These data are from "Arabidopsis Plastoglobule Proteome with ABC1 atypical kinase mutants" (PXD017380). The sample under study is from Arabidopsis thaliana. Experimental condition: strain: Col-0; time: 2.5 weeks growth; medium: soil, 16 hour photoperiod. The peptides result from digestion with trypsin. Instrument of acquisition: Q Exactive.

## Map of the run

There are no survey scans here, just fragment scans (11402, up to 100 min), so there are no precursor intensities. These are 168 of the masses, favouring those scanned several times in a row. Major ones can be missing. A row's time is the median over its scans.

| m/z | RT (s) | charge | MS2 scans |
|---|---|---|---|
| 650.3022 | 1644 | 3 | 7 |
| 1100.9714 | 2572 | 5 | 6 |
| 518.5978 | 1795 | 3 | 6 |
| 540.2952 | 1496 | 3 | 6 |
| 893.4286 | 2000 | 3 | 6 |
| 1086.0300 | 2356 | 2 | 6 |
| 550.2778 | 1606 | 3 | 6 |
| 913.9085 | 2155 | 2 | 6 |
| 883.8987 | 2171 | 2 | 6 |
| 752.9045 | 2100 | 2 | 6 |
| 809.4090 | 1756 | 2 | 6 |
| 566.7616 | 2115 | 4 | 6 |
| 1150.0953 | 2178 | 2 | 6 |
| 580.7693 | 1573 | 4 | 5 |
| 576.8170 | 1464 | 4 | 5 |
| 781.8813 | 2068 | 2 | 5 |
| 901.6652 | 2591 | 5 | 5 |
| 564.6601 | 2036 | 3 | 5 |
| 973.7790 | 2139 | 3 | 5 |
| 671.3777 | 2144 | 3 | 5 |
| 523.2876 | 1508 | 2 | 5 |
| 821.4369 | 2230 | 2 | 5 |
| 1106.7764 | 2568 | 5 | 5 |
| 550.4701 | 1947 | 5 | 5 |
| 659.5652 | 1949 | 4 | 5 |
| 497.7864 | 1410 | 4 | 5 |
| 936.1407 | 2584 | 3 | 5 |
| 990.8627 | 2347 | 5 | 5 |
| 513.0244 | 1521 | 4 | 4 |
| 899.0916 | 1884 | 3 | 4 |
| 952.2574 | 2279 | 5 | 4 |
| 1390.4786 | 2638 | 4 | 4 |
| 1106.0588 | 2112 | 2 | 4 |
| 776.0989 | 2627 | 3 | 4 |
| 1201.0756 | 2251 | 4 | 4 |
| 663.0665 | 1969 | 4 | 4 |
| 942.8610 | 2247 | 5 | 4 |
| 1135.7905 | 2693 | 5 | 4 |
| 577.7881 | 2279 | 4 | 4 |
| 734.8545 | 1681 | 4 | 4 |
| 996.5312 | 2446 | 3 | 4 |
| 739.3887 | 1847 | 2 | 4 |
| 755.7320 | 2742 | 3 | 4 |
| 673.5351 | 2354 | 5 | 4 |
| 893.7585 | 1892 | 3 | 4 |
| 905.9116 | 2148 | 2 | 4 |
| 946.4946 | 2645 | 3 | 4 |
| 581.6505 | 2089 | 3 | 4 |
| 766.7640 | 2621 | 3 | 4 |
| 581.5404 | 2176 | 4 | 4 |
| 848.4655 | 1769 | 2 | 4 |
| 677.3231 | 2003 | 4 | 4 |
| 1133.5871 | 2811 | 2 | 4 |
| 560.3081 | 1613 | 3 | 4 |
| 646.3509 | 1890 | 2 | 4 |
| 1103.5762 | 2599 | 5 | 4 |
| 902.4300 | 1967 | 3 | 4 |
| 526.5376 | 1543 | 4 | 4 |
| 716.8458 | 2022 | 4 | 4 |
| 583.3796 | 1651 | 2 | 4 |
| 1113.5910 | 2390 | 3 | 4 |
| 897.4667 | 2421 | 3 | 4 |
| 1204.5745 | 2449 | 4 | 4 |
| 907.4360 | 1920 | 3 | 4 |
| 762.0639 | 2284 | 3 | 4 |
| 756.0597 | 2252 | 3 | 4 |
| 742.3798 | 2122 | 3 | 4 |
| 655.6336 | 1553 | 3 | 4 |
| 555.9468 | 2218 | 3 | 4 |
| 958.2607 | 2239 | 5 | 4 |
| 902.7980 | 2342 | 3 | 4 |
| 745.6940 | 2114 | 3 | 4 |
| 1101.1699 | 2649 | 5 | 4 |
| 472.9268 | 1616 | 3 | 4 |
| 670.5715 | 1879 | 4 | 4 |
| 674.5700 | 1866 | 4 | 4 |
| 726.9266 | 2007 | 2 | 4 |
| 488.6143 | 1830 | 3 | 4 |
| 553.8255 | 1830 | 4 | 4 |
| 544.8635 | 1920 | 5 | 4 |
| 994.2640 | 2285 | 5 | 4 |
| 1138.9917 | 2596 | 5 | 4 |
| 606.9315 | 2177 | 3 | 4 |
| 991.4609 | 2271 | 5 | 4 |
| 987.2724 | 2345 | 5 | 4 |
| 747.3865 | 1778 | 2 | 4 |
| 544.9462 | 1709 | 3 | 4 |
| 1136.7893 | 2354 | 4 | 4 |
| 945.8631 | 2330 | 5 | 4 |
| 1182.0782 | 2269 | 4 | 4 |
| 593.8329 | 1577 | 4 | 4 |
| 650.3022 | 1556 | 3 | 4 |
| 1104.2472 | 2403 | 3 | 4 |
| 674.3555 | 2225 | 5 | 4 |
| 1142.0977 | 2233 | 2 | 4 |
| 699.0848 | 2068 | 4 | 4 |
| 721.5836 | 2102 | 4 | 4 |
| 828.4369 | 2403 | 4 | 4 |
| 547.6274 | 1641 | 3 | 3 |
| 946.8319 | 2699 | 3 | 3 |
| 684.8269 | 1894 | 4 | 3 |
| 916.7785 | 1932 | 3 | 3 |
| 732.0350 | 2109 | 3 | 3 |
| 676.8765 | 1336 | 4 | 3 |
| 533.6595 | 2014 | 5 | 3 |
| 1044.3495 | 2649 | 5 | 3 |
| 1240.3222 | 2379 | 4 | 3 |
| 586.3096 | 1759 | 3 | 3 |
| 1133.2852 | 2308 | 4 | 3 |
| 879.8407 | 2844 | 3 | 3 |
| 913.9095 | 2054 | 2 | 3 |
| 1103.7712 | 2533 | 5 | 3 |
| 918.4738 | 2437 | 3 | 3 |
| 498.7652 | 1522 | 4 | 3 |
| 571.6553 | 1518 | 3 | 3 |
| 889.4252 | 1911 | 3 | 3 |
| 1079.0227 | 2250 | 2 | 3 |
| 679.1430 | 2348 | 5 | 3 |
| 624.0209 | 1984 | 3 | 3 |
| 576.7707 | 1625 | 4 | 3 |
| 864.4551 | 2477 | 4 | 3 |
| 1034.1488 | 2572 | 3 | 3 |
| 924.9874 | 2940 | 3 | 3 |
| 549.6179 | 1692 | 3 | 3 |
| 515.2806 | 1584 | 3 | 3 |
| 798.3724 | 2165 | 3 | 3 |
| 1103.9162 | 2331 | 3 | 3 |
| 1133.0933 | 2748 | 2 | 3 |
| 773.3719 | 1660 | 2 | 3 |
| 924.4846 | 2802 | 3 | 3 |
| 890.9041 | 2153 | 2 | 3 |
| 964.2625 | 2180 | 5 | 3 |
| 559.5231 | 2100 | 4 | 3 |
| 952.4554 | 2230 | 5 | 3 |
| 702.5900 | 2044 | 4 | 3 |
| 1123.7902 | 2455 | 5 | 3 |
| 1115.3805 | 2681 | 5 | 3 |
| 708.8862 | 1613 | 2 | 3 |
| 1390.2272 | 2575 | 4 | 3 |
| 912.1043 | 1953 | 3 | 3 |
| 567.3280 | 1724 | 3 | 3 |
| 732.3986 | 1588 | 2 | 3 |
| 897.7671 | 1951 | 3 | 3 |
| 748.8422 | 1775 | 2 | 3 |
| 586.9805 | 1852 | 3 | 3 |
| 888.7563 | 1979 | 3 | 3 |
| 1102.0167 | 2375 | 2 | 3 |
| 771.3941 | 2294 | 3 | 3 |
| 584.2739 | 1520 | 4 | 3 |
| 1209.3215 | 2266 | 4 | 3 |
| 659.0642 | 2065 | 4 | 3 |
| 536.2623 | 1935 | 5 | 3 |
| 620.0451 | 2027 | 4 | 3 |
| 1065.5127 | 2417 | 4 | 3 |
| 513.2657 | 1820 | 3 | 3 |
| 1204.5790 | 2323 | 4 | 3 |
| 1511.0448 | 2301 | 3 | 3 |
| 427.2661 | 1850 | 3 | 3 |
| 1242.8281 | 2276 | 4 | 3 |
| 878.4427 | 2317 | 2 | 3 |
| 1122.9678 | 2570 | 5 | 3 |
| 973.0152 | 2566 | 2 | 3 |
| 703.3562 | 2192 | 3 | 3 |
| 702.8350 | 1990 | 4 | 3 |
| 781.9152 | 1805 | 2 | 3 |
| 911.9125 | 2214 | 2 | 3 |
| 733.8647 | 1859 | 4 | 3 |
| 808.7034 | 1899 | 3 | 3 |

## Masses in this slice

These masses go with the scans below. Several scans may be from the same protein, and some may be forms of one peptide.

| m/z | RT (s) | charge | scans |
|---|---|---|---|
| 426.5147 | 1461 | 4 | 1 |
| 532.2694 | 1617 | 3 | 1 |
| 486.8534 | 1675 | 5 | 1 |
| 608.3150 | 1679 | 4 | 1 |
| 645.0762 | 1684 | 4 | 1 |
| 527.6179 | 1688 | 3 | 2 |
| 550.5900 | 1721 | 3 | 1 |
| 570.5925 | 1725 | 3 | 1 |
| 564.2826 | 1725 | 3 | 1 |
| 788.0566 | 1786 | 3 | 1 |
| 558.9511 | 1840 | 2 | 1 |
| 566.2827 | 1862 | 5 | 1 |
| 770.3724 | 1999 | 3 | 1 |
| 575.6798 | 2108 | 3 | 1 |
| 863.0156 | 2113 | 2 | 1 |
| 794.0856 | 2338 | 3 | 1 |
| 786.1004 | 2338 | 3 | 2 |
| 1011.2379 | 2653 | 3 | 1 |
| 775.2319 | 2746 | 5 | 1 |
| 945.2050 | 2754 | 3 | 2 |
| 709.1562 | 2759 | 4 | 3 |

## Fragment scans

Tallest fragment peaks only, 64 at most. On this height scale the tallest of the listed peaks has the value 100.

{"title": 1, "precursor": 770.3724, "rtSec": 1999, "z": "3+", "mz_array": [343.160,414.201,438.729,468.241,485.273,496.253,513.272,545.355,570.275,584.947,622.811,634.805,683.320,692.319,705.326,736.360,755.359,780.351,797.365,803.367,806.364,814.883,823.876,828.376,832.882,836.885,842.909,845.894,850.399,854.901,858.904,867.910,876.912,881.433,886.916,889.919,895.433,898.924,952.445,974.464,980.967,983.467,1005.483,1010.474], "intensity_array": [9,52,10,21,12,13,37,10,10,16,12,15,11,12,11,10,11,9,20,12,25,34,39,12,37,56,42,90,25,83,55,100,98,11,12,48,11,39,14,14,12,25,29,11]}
Likeliest peptide: ADLNVPLDDNQTITDDTRIR, carrying an aluminium ion in place of three protons (+23.958 Da) at an undetermined site
How sure: 40%
Source protein: Phosphoglycerate kinase 1, chloroplastic (PGK1, Q9LD57), if the peptide is right
Peak identities:
414.201  b4
438.729  y7++
485.273  a5
513.272  b5
545.355  y4
850.399  y14++
889.919  y15-H2O++
898.924  y15++
1005.483  y17++

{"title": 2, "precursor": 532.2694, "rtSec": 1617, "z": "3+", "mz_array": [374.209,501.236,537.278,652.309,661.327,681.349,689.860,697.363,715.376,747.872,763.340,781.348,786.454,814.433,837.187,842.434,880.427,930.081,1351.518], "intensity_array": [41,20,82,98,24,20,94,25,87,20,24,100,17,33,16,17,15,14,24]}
Likeliest peptide: TDQRITVEDYAQR
How sure: 99%
Source protein: Lipoxygenase 2, chloroplastic (LOX2, P38418)
Peak identities:
374.209  y3
501.236  b4
537.278  y4
652.309  y5
681.349  y11-NH3++
689.860  y11++
697.363  b6-H2O
715.376  b6
763.340  y6-H2O
781.348  y6
814.433  b7
880.427  y7

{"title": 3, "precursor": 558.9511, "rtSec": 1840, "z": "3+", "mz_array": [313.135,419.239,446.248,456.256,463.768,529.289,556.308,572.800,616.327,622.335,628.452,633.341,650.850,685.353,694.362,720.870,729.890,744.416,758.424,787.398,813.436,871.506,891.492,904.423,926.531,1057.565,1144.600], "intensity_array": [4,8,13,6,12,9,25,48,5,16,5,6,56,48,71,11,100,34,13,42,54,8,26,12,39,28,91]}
Likeliest peptide: TDASGVSMLKEHLMR
How sure: 99%
Source protein: Nucleic acid-binding, OB-fold-like protein (F24G16.250, Q9M1X8)
Peak identities:
419.239  y3
463.768  y7++
529.289  y8++
556.308  y4
572.800  y9++
622.335  y10++
650.850  y11++
685.353  y5
694.362  y12++
720.870  y13-H2O++
729.890  y13++
787.398  y14++
813.436  y6
926.531  y7
1057.565  y8
1144.600  y9

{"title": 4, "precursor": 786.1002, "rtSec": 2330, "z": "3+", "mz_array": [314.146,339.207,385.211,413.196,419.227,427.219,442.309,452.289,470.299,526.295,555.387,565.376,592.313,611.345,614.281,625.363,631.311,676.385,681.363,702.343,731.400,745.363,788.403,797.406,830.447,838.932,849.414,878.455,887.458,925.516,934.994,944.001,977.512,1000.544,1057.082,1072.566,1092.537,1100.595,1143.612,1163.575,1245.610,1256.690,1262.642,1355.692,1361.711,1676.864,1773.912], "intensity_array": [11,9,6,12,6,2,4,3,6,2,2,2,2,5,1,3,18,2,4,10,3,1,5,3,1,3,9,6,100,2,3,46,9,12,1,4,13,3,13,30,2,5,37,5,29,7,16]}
Likeliest peptide: GVSLLLPTDVVVADKFAPDANSK
How sure: 99%
Source protein: Phosphoglycerate kinase 1, chloroplastic (PGK1, Q9LD57)
Peak identities:
339.207  b4-H2O
385.211  int. VVAD
419.227  y4
427.219  int. LPTD
452.289  b5-H2O
470.299  b5
565.376  b6-H2O
611.345  int. PTDVVV
614.281  y6-NH3
631.311  y6
681.363  y13++
702.343  y7
788.403  y15++
838.932  y16++
849.414  y8
878.455  y17-H2O++
887.458  y17++
934.994  y18-H2O++
944.001  y18++
977.512  y9
1000.544  y19++
1057.082  y20++
1092.537  y10
1100.595  y21++
1163.575  y11
1245.610  y12-NH3
1262.642  y12
1361.711  y13
1676.864  y16
1773.912  y17

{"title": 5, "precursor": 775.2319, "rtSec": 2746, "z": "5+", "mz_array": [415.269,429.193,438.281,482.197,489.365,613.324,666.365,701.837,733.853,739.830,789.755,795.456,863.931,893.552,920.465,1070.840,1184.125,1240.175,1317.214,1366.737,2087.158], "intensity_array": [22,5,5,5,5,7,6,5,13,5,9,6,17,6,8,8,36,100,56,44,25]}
Likeliest peptide: VGVAGVM(ox)SHISTGGGASLELLEGKVLPGVIALDEAIPVTV
How sure: 60%
Source protein: Phosphoglycerate kinase 1, chloroplastic (PGK1, Q9LD57), if the peptide is right
Peak identities:
733.853  b17-H2O++
863.931  b19++
920.465  b20++
1240.175  b26++
1317.214  b28++
1366.737  b29++

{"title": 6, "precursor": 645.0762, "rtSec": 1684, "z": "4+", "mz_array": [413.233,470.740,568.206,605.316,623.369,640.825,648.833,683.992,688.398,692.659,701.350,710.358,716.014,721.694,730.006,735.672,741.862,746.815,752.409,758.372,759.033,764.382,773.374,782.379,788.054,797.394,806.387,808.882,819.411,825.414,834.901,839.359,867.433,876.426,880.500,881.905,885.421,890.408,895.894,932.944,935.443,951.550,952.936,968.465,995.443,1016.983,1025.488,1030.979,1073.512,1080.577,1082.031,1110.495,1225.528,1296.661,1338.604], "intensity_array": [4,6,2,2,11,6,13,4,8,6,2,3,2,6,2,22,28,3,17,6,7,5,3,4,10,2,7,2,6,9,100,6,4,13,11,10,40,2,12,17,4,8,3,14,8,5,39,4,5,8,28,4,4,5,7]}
Likeliest peptide: SKAQINATFNRYQDDHGEEILK
How sure: 99%
Source protein: Annexin D1 (ANN1, Q9SYT0)
Peak identities:
413.233  y7++
470.740  y8++
640.825  precursor-NH3++++
683.992  y17+++
688.398  y6
692.659  b18+++
721.694  y18+++
735.672  b19+++
764.382  y19+++
773.374  b20+++
788.054  y20+++
808.882  y13++
819.411  b14++
932.944  y15++
968.465  y16++
1016.983  y17-NH3++
1025.488  y17++
1073.512  y18-NH3++
1082.031  y18++

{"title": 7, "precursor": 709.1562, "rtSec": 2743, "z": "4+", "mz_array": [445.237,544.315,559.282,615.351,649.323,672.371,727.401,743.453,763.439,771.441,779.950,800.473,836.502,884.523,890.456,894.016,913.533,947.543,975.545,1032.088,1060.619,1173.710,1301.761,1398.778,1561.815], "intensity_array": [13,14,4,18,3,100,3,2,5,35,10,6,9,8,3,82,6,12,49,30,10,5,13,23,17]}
Likeliest peptide: FLKPSVAGFLLQKELDYLVGAVSNPK
How sure: 99%
Source protein: Phosphoglycerate kinase 1, chloroplastic (PGK1, Q9LD57) (or a close relative)
Peak identities:
445.237  y4
544.315  y5
615.351  y6
672.371  y7
743.453  b7
771.441  y8
779.950  b14++
800.473  b8
836.502  b15++
884.523  y9
894.016  b16++
947.543  b9
975.545  b17++
1032.088  b18++
1060.619  b10
1173.710  b11
1301.761  b12

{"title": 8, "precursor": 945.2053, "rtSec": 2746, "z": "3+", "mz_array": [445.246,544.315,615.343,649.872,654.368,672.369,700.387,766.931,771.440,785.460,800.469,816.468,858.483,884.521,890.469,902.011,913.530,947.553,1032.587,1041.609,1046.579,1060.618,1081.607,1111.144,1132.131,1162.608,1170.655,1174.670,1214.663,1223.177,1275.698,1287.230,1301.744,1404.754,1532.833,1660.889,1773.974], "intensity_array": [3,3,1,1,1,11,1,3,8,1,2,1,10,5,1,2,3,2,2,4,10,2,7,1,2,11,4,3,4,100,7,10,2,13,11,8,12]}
Same neutral mass as scan 7, in a different charge state and at about the same time. Recurring here: that scan's b10, b12, y4, y5, y6, y7, y8 and y9.
Likeliest peptide: FLKPSVAGFLLQKELDYLVGAVSNPK
How sure: 99%
Source protein: Phosphoglycerate kinase 1, chloroplastic (PGK1, Q9LD57) (or a close relative)
Peak identities:
445.246  y4
544.315  y5
615.343  y6
654.368  y7-H2O
672.369  y7
766.931  y14++
771.440  y8
800.469  b8
858.483  y24+++
884.521  y9
947.553  b9
1060.618  b10
1081.607  b19++
1162.608  y11
1214.663  y23-NH3++
1223.177  y23++
1275.698  y12
1287.230  y24++
1301.744  b12
1404.754  y13
1532.833  y14
1660.889  y15
1773.974  y16

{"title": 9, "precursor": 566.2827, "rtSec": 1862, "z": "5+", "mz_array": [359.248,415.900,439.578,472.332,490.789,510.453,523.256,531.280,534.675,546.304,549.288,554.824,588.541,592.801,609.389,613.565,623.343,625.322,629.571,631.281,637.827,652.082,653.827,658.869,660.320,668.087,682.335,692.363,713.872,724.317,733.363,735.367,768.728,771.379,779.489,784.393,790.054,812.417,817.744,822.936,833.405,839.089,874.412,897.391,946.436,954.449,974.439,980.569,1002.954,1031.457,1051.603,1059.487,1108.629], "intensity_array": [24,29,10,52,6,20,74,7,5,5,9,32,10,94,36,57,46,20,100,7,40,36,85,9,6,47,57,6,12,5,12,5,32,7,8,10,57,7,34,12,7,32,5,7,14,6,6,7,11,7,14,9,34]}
Likeliest peptide: TGGPFGTM(ox)RFDAEQAHGANSGIHIALR
How sure: 90%
Source protein: L-ascorbate peroxidase 1, cytosolic (APX1, Q05431)
Peak identities:
359.248  y3
415.900  y12+++
439.578  y13+++
472.332  y4
490.789  y9++
546.304  y11-NH3++
554.824  y11++
609.389  y5
623.343  y12++
658.869  y13++
779.489  y7
790.054  y22+++
822.936  y16++
839.089  y23+++
980.569  y9
1051.603  y10
1108.629  y11

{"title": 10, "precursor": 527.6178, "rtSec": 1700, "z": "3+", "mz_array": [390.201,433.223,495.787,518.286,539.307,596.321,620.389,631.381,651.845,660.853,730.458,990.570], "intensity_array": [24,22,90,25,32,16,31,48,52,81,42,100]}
Likeliest peptide: FIEGGSPYVLKNEK
How sure: 99%
Source protein: hypothetical protein (At1g52510, A0A178W824)
Peak identities:
390.201  b3
495.787  y8++
518.286  y4
539.307  y9++
596.321  b11++
631.381  y5
651.845  y12-H2O++
660.853  y12++
730.458  y6
990.570  y8

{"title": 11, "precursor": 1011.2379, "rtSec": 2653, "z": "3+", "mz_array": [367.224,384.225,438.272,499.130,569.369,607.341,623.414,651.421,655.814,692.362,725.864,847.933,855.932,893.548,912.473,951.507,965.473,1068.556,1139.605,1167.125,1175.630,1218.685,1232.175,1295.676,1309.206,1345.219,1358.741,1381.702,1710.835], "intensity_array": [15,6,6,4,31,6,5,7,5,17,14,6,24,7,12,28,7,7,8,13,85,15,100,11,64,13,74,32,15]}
Likeliest peptide: VGVAGVMSHISTGGGASLELLEGKVLPGVIAL
How sure: 90%
Source protein: Phosphoglycerate kinase 1, chloroplastic (PGK1, Q9LD57)
Peak identities:
384.225  b5
438.272  int. PGVIA
569.369  y6
725.864  b17-H2O++
855.932  b19++
912.473  b20++
951.507  b10
1139.605  b12
1167.125  b25-NH3++
1175.630  b25++
1232.175  b26++
1309.206  b28++
1358.741  b29++
1381.702  b16
1710.835  b19

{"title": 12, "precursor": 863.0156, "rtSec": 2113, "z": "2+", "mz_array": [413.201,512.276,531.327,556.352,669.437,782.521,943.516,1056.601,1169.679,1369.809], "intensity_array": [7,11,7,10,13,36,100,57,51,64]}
Likeliest peptide: AKGVSLLLPTDVVVADK
How sure: 90%
Source protein: Phosphoglycerate kinase 1, chloroplastic (PGK1, Q9LD57)
Peak identities:
512.276  int. PTDVV
556.352  b6
669.437  b7
782.521  b8
943.516  y9
1056.601  y10
1169.679  y11
1369.809  y13

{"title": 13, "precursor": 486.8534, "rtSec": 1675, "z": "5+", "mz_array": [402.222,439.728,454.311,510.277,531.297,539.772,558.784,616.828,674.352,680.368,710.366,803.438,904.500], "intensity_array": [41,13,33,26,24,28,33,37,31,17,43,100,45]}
Likeliest peptide: YETPAHTDIDKVGVTPDHPLPK
How sure: 60%
Source protein: Carboxyl-terminal-processing peptidase 2, chloroplastic (CTPA2, O23614), if the peptide is right
Peak identities:
402.222  y7++
454.311  y4
803.438  y7
904.500  y8

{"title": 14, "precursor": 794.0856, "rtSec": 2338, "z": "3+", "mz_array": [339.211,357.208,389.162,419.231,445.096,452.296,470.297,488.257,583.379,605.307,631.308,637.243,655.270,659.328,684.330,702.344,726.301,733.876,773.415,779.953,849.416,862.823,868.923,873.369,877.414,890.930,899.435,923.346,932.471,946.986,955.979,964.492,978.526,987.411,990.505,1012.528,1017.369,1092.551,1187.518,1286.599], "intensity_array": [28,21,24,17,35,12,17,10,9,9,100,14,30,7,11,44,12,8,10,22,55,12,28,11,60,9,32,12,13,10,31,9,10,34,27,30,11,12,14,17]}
Likeliest peptide: GVSLLLPTDVVVADKFAPDANSK, carrying an aluminium ion in place of three protons (+23.958 Da) at an undetermined site
How sure: 40%
Source protein: Phosphoglycerate kinase 1, chloroplastic (PGK1, Q9LD57), if the peptide is right
Peak identities:
357.208  b4
419.231  y4
452.296  b5-H2O
470.297  b5
583.379  b6
631.308  y6
684.330  y7-H2O
702.344  y7
733.876  y14-H2O++
849.416  y8
890.930  y17-NH3++
899.435  y17++
946.986  y18-H2O++
955.979  y18++
1012.528  y19++
1187.518  y11
1286.599  y12

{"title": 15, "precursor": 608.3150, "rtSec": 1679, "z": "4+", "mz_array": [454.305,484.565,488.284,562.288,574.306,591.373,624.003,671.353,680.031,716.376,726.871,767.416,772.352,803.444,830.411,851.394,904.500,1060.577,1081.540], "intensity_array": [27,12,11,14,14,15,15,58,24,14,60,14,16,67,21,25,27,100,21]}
Likeliest peptide: YETPAHTDIDKVGVTPDHPLPK
How sure: 60%
Source protein: Carboxyl-terminal-processing peptidase 2, chloroplastic (CTPA2, O23614), if the peptide is right
Peak identities:
454.305  y4
803.444  y7
904.500  y8
1060.577  y10

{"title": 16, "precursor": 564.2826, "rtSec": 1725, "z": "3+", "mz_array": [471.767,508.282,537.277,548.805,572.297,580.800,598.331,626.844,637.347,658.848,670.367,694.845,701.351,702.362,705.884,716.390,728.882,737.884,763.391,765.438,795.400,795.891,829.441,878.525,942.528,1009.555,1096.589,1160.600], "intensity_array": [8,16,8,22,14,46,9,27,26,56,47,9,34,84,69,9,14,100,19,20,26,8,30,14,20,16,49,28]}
Compared with scan 3, the neutral mass is about 15.99 Da heavier. Moved by the same mass, divided by the ion's charge: that scan's y4 to 572.297, y5 to 701.351, y6 to 829.441, y7 to 942.528, y7++ to 471.767.
Likeliest peptide: TDASGVSMLKEHLM(ox)R
How sure: 99%
Source protein: Nucleic acid-binding, OB-fold-like protein (F24G16.250, Q9M1X8)
Peak identities:
471.767  y7++
548.805  y9-CH4SO++
572.297  y4
580.800  y9++
637.347  y5-CH4SO
658.848  y11++
670.367  y12-CH4SO++
701.351  y5
702.362  y12++
705.884  y13-CH4SO++
728.882  y13-H2O++
737.884  y13++
765.438  y6-CH4SO
795.400  y14++
829.441  y6
878.525  y7-CH4SO
942.528  y7
1160.600  y9

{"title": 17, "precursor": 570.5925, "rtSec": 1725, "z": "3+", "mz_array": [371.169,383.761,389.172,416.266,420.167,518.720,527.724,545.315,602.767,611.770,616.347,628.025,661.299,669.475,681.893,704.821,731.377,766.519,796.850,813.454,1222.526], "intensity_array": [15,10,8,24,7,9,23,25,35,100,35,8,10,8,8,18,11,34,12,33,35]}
Likeliest peptide: VSDSVPAPSDDAEQLR, carrying an aluminium ion in place of three protons (+23.958 Da) at an undetermined site
How sure: 90%
Source protein: Annexin D1 (ANN1, Q9SYT0)
Peak identities:
389.172  b4
416.266  y3
518.720  y9-H2O++
527.724  y9++
545.315  y4
602.767  y11-H2O++
611.770  y11++
616.347  y5
661.299  y12++
704.821  y13++
731.377  y6
796.850  y15-H2O++
1222.526  y11

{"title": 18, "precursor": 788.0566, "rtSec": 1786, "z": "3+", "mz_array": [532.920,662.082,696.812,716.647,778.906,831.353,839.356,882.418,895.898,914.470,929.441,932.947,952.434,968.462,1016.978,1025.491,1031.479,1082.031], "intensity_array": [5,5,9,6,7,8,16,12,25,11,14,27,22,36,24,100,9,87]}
Relative to scan 6, this peptide measures about 215.13 Da lighter. Shared peaks include that scan's y15++, y16++, y17++ and y18++.
Likeliest peptide: AQINATFNRYQDDHGEEILK
How sure: 90%
Source protein: Annexin D1 (ANN1, Q9SYT0)
Peak identities:
882.418  y14++
932.947  y15++
968.462  y16++
1016.978  y17-NH3++
1025.491  y17++
1082.031  y18++

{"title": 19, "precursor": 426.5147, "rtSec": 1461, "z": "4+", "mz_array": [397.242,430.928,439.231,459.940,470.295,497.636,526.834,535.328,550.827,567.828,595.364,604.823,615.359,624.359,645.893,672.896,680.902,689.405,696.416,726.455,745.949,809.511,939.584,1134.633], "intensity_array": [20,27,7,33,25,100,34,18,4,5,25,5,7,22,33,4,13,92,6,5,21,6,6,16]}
Likeliest peptide: VILSTHLGRPKGVTPK
How sure: 99%
Source protein: Phosphoglycerate kinase 1, chloroplastic (PGK1, Q9LD57) (or a close relative)
Peak identities:
397.242  y11+++
430.928  y12+++
439.231  int. LSTH
459.940  y13+++
470.295  y9++
497.636  y14+++
526.834  y10++
535.328  y15+++
595.364  y11++
645.893  y12++
680.902  y13-NH3++
689.405  y13++
726.455  y7
745.949  y14++
939.584  y9

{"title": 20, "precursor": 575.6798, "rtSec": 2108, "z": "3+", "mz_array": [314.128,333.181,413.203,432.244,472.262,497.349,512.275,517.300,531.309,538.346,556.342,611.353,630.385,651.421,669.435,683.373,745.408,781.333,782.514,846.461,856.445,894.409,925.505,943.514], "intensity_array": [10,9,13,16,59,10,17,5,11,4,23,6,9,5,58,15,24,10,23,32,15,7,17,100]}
The same neutral mass as scan 12, at another charge and at about the same time. Recurring here: that scan's b6, b7, b8 and y9.
Likeliest peptide: AKGVSLLLPTDVVVADK
How sure: 99%
Source protein: Phosphoglycerate kinase 1, chloroplastic (PGK1, Q9LD57)
Peak identities:
333.181  y3
413.203  int. PTDV
432.244  y4
472.262  y9++
512.275  int. PTDVV
531.309  y5
556.342  b6
630.385  y6
651.421  b7-H2O
669.435  b7
745.408  y7
782.514  b8
846.461  y8
925.505  y9-H2O
943.514  y9

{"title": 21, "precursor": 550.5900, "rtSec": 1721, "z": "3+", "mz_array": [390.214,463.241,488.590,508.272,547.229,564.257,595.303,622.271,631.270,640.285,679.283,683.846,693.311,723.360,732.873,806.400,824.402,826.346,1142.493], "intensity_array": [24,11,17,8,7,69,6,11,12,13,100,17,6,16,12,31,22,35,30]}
Likeliest peptide: LAWHSAGTFDC(pam)QSR
How sure: 90%
Source protein: L-ascorbate peroxidase 1, cytosolic (APX1, Q05431)
Peak identities:
390.214  y3
508.272  b4
547.229  y4-NH3
564.257  y4
595.303  b5
631.270  y11-H2O++
640.285  y11++
679.283  y5
723.360  b7
806.400  b8-H2O
824.402  b8
826.346  y6
1142.493  y10

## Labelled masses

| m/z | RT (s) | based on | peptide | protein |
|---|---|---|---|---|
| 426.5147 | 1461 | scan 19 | VILSTHLGRPKGVTPK | PGK1 (or a close relative) |
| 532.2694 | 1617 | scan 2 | TDQRITVEDYAQR | LOX2 |
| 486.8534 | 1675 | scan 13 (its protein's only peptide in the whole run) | YETPAHTDIDKVGVTPDHPLPK (uncertain) | CTPA2, if the peptide is right (rests on one peptide) |
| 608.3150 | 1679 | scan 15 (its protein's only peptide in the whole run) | YETPAHTDIDKVGVTPDHPLPK (uncertain) | CTPA2, if the peptide is right (rests on one peptide) |
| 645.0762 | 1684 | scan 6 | SKAQINATFNRYQDDHGEEILK | ANN1 |
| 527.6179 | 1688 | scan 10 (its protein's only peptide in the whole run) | FIEGGSPYVLKNEK | hypothetical protein (A0A178W824) (rests on one peptide) |
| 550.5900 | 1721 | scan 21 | LAWHSAGTFDC(pam)QSR | APX1 |
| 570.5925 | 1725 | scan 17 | VSDSVPAPSDDAEQLR, carrying an aluminium ion in place of three protons (+23.958 Da) at an undetermined site | ANN1 |
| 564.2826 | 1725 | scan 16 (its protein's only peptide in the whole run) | TDASGVSMLKEHLM(ox)R | F24G16.250 (rests on one peptide) |
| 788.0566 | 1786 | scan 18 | AQINATFNRYQDDHGEEILK | ANN1 |
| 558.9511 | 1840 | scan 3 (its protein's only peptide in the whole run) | TDASGVSMLKEHLMR | F24G16.250 (rests on one peptide) |
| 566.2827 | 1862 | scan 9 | TGGPFGTM(ox)RFDAEQAHGANSGIHIALR | APX1 |
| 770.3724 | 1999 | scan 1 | ADLNVPLDDNQTITDDTRIR, carrying an aluminium ion in place of three protons (+23.958 Da) at an undetermined site (only a guess) | PGK1, if the peptide is right |
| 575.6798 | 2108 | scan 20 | AKGVSLLLPTDVVVADK | PGK1 |
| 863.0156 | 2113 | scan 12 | AKGVSLLLPTDVVVADK | PGK1 |
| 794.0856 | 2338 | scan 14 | GVSLLLPTDVVVADKFAPDANSK and an aluminium ion in place of three protons (+23.958 Da), position not fixed by the fragments (only a guess) | PGK1, if the peptide is right |
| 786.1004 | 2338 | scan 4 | GVSLLLPTDVVVADKFAPDANSK | PGK1 |
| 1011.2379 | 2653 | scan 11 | VGVAGVMSHISTGGGASLELLEGKVLPGVIAL | PGK1 |
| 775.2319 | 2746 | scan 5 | VGVAGVM(ox)SHISTGGGASLELLEGKVLPGVIALDEAIPVTV (uncertain) | PGK1, if the peptide is right |
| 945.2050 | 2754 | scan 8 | FLKPSVAGFLLQKELDYLVGAVSNPK | PGK1 (or a close relative) |
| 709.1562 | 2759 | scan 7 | FLKPSVAGFLLQKELDYLVGAVSNPK | PGK1 (or a close relative) |

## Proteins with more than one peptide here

- Scans 4, 7, 8, 11, 12, 19 and 20: 5 peptides of Phosphoglycerate kinase 1, chloroplastic (PGK1, Q9LD57). These scans cover residues 134-149, 241-266, 335-359 and 442-473 of its 481 residues. 2 of the peptides could also come from a close relative. Scans 1, 5 and 14 may belong here too.
- Scans 6, 17 and 18: 3 peptides of Annexin D1 (ANN1, Q9SYT0). These scans cover residues 6-21 and 197-218 of its 317 residues.
- Scans 9 and 21: 2 peptides of L-ascorbate peroxidase 1, cytosolic (APX1, Q05431). These scans cover residues 39-79 of its 250 residues.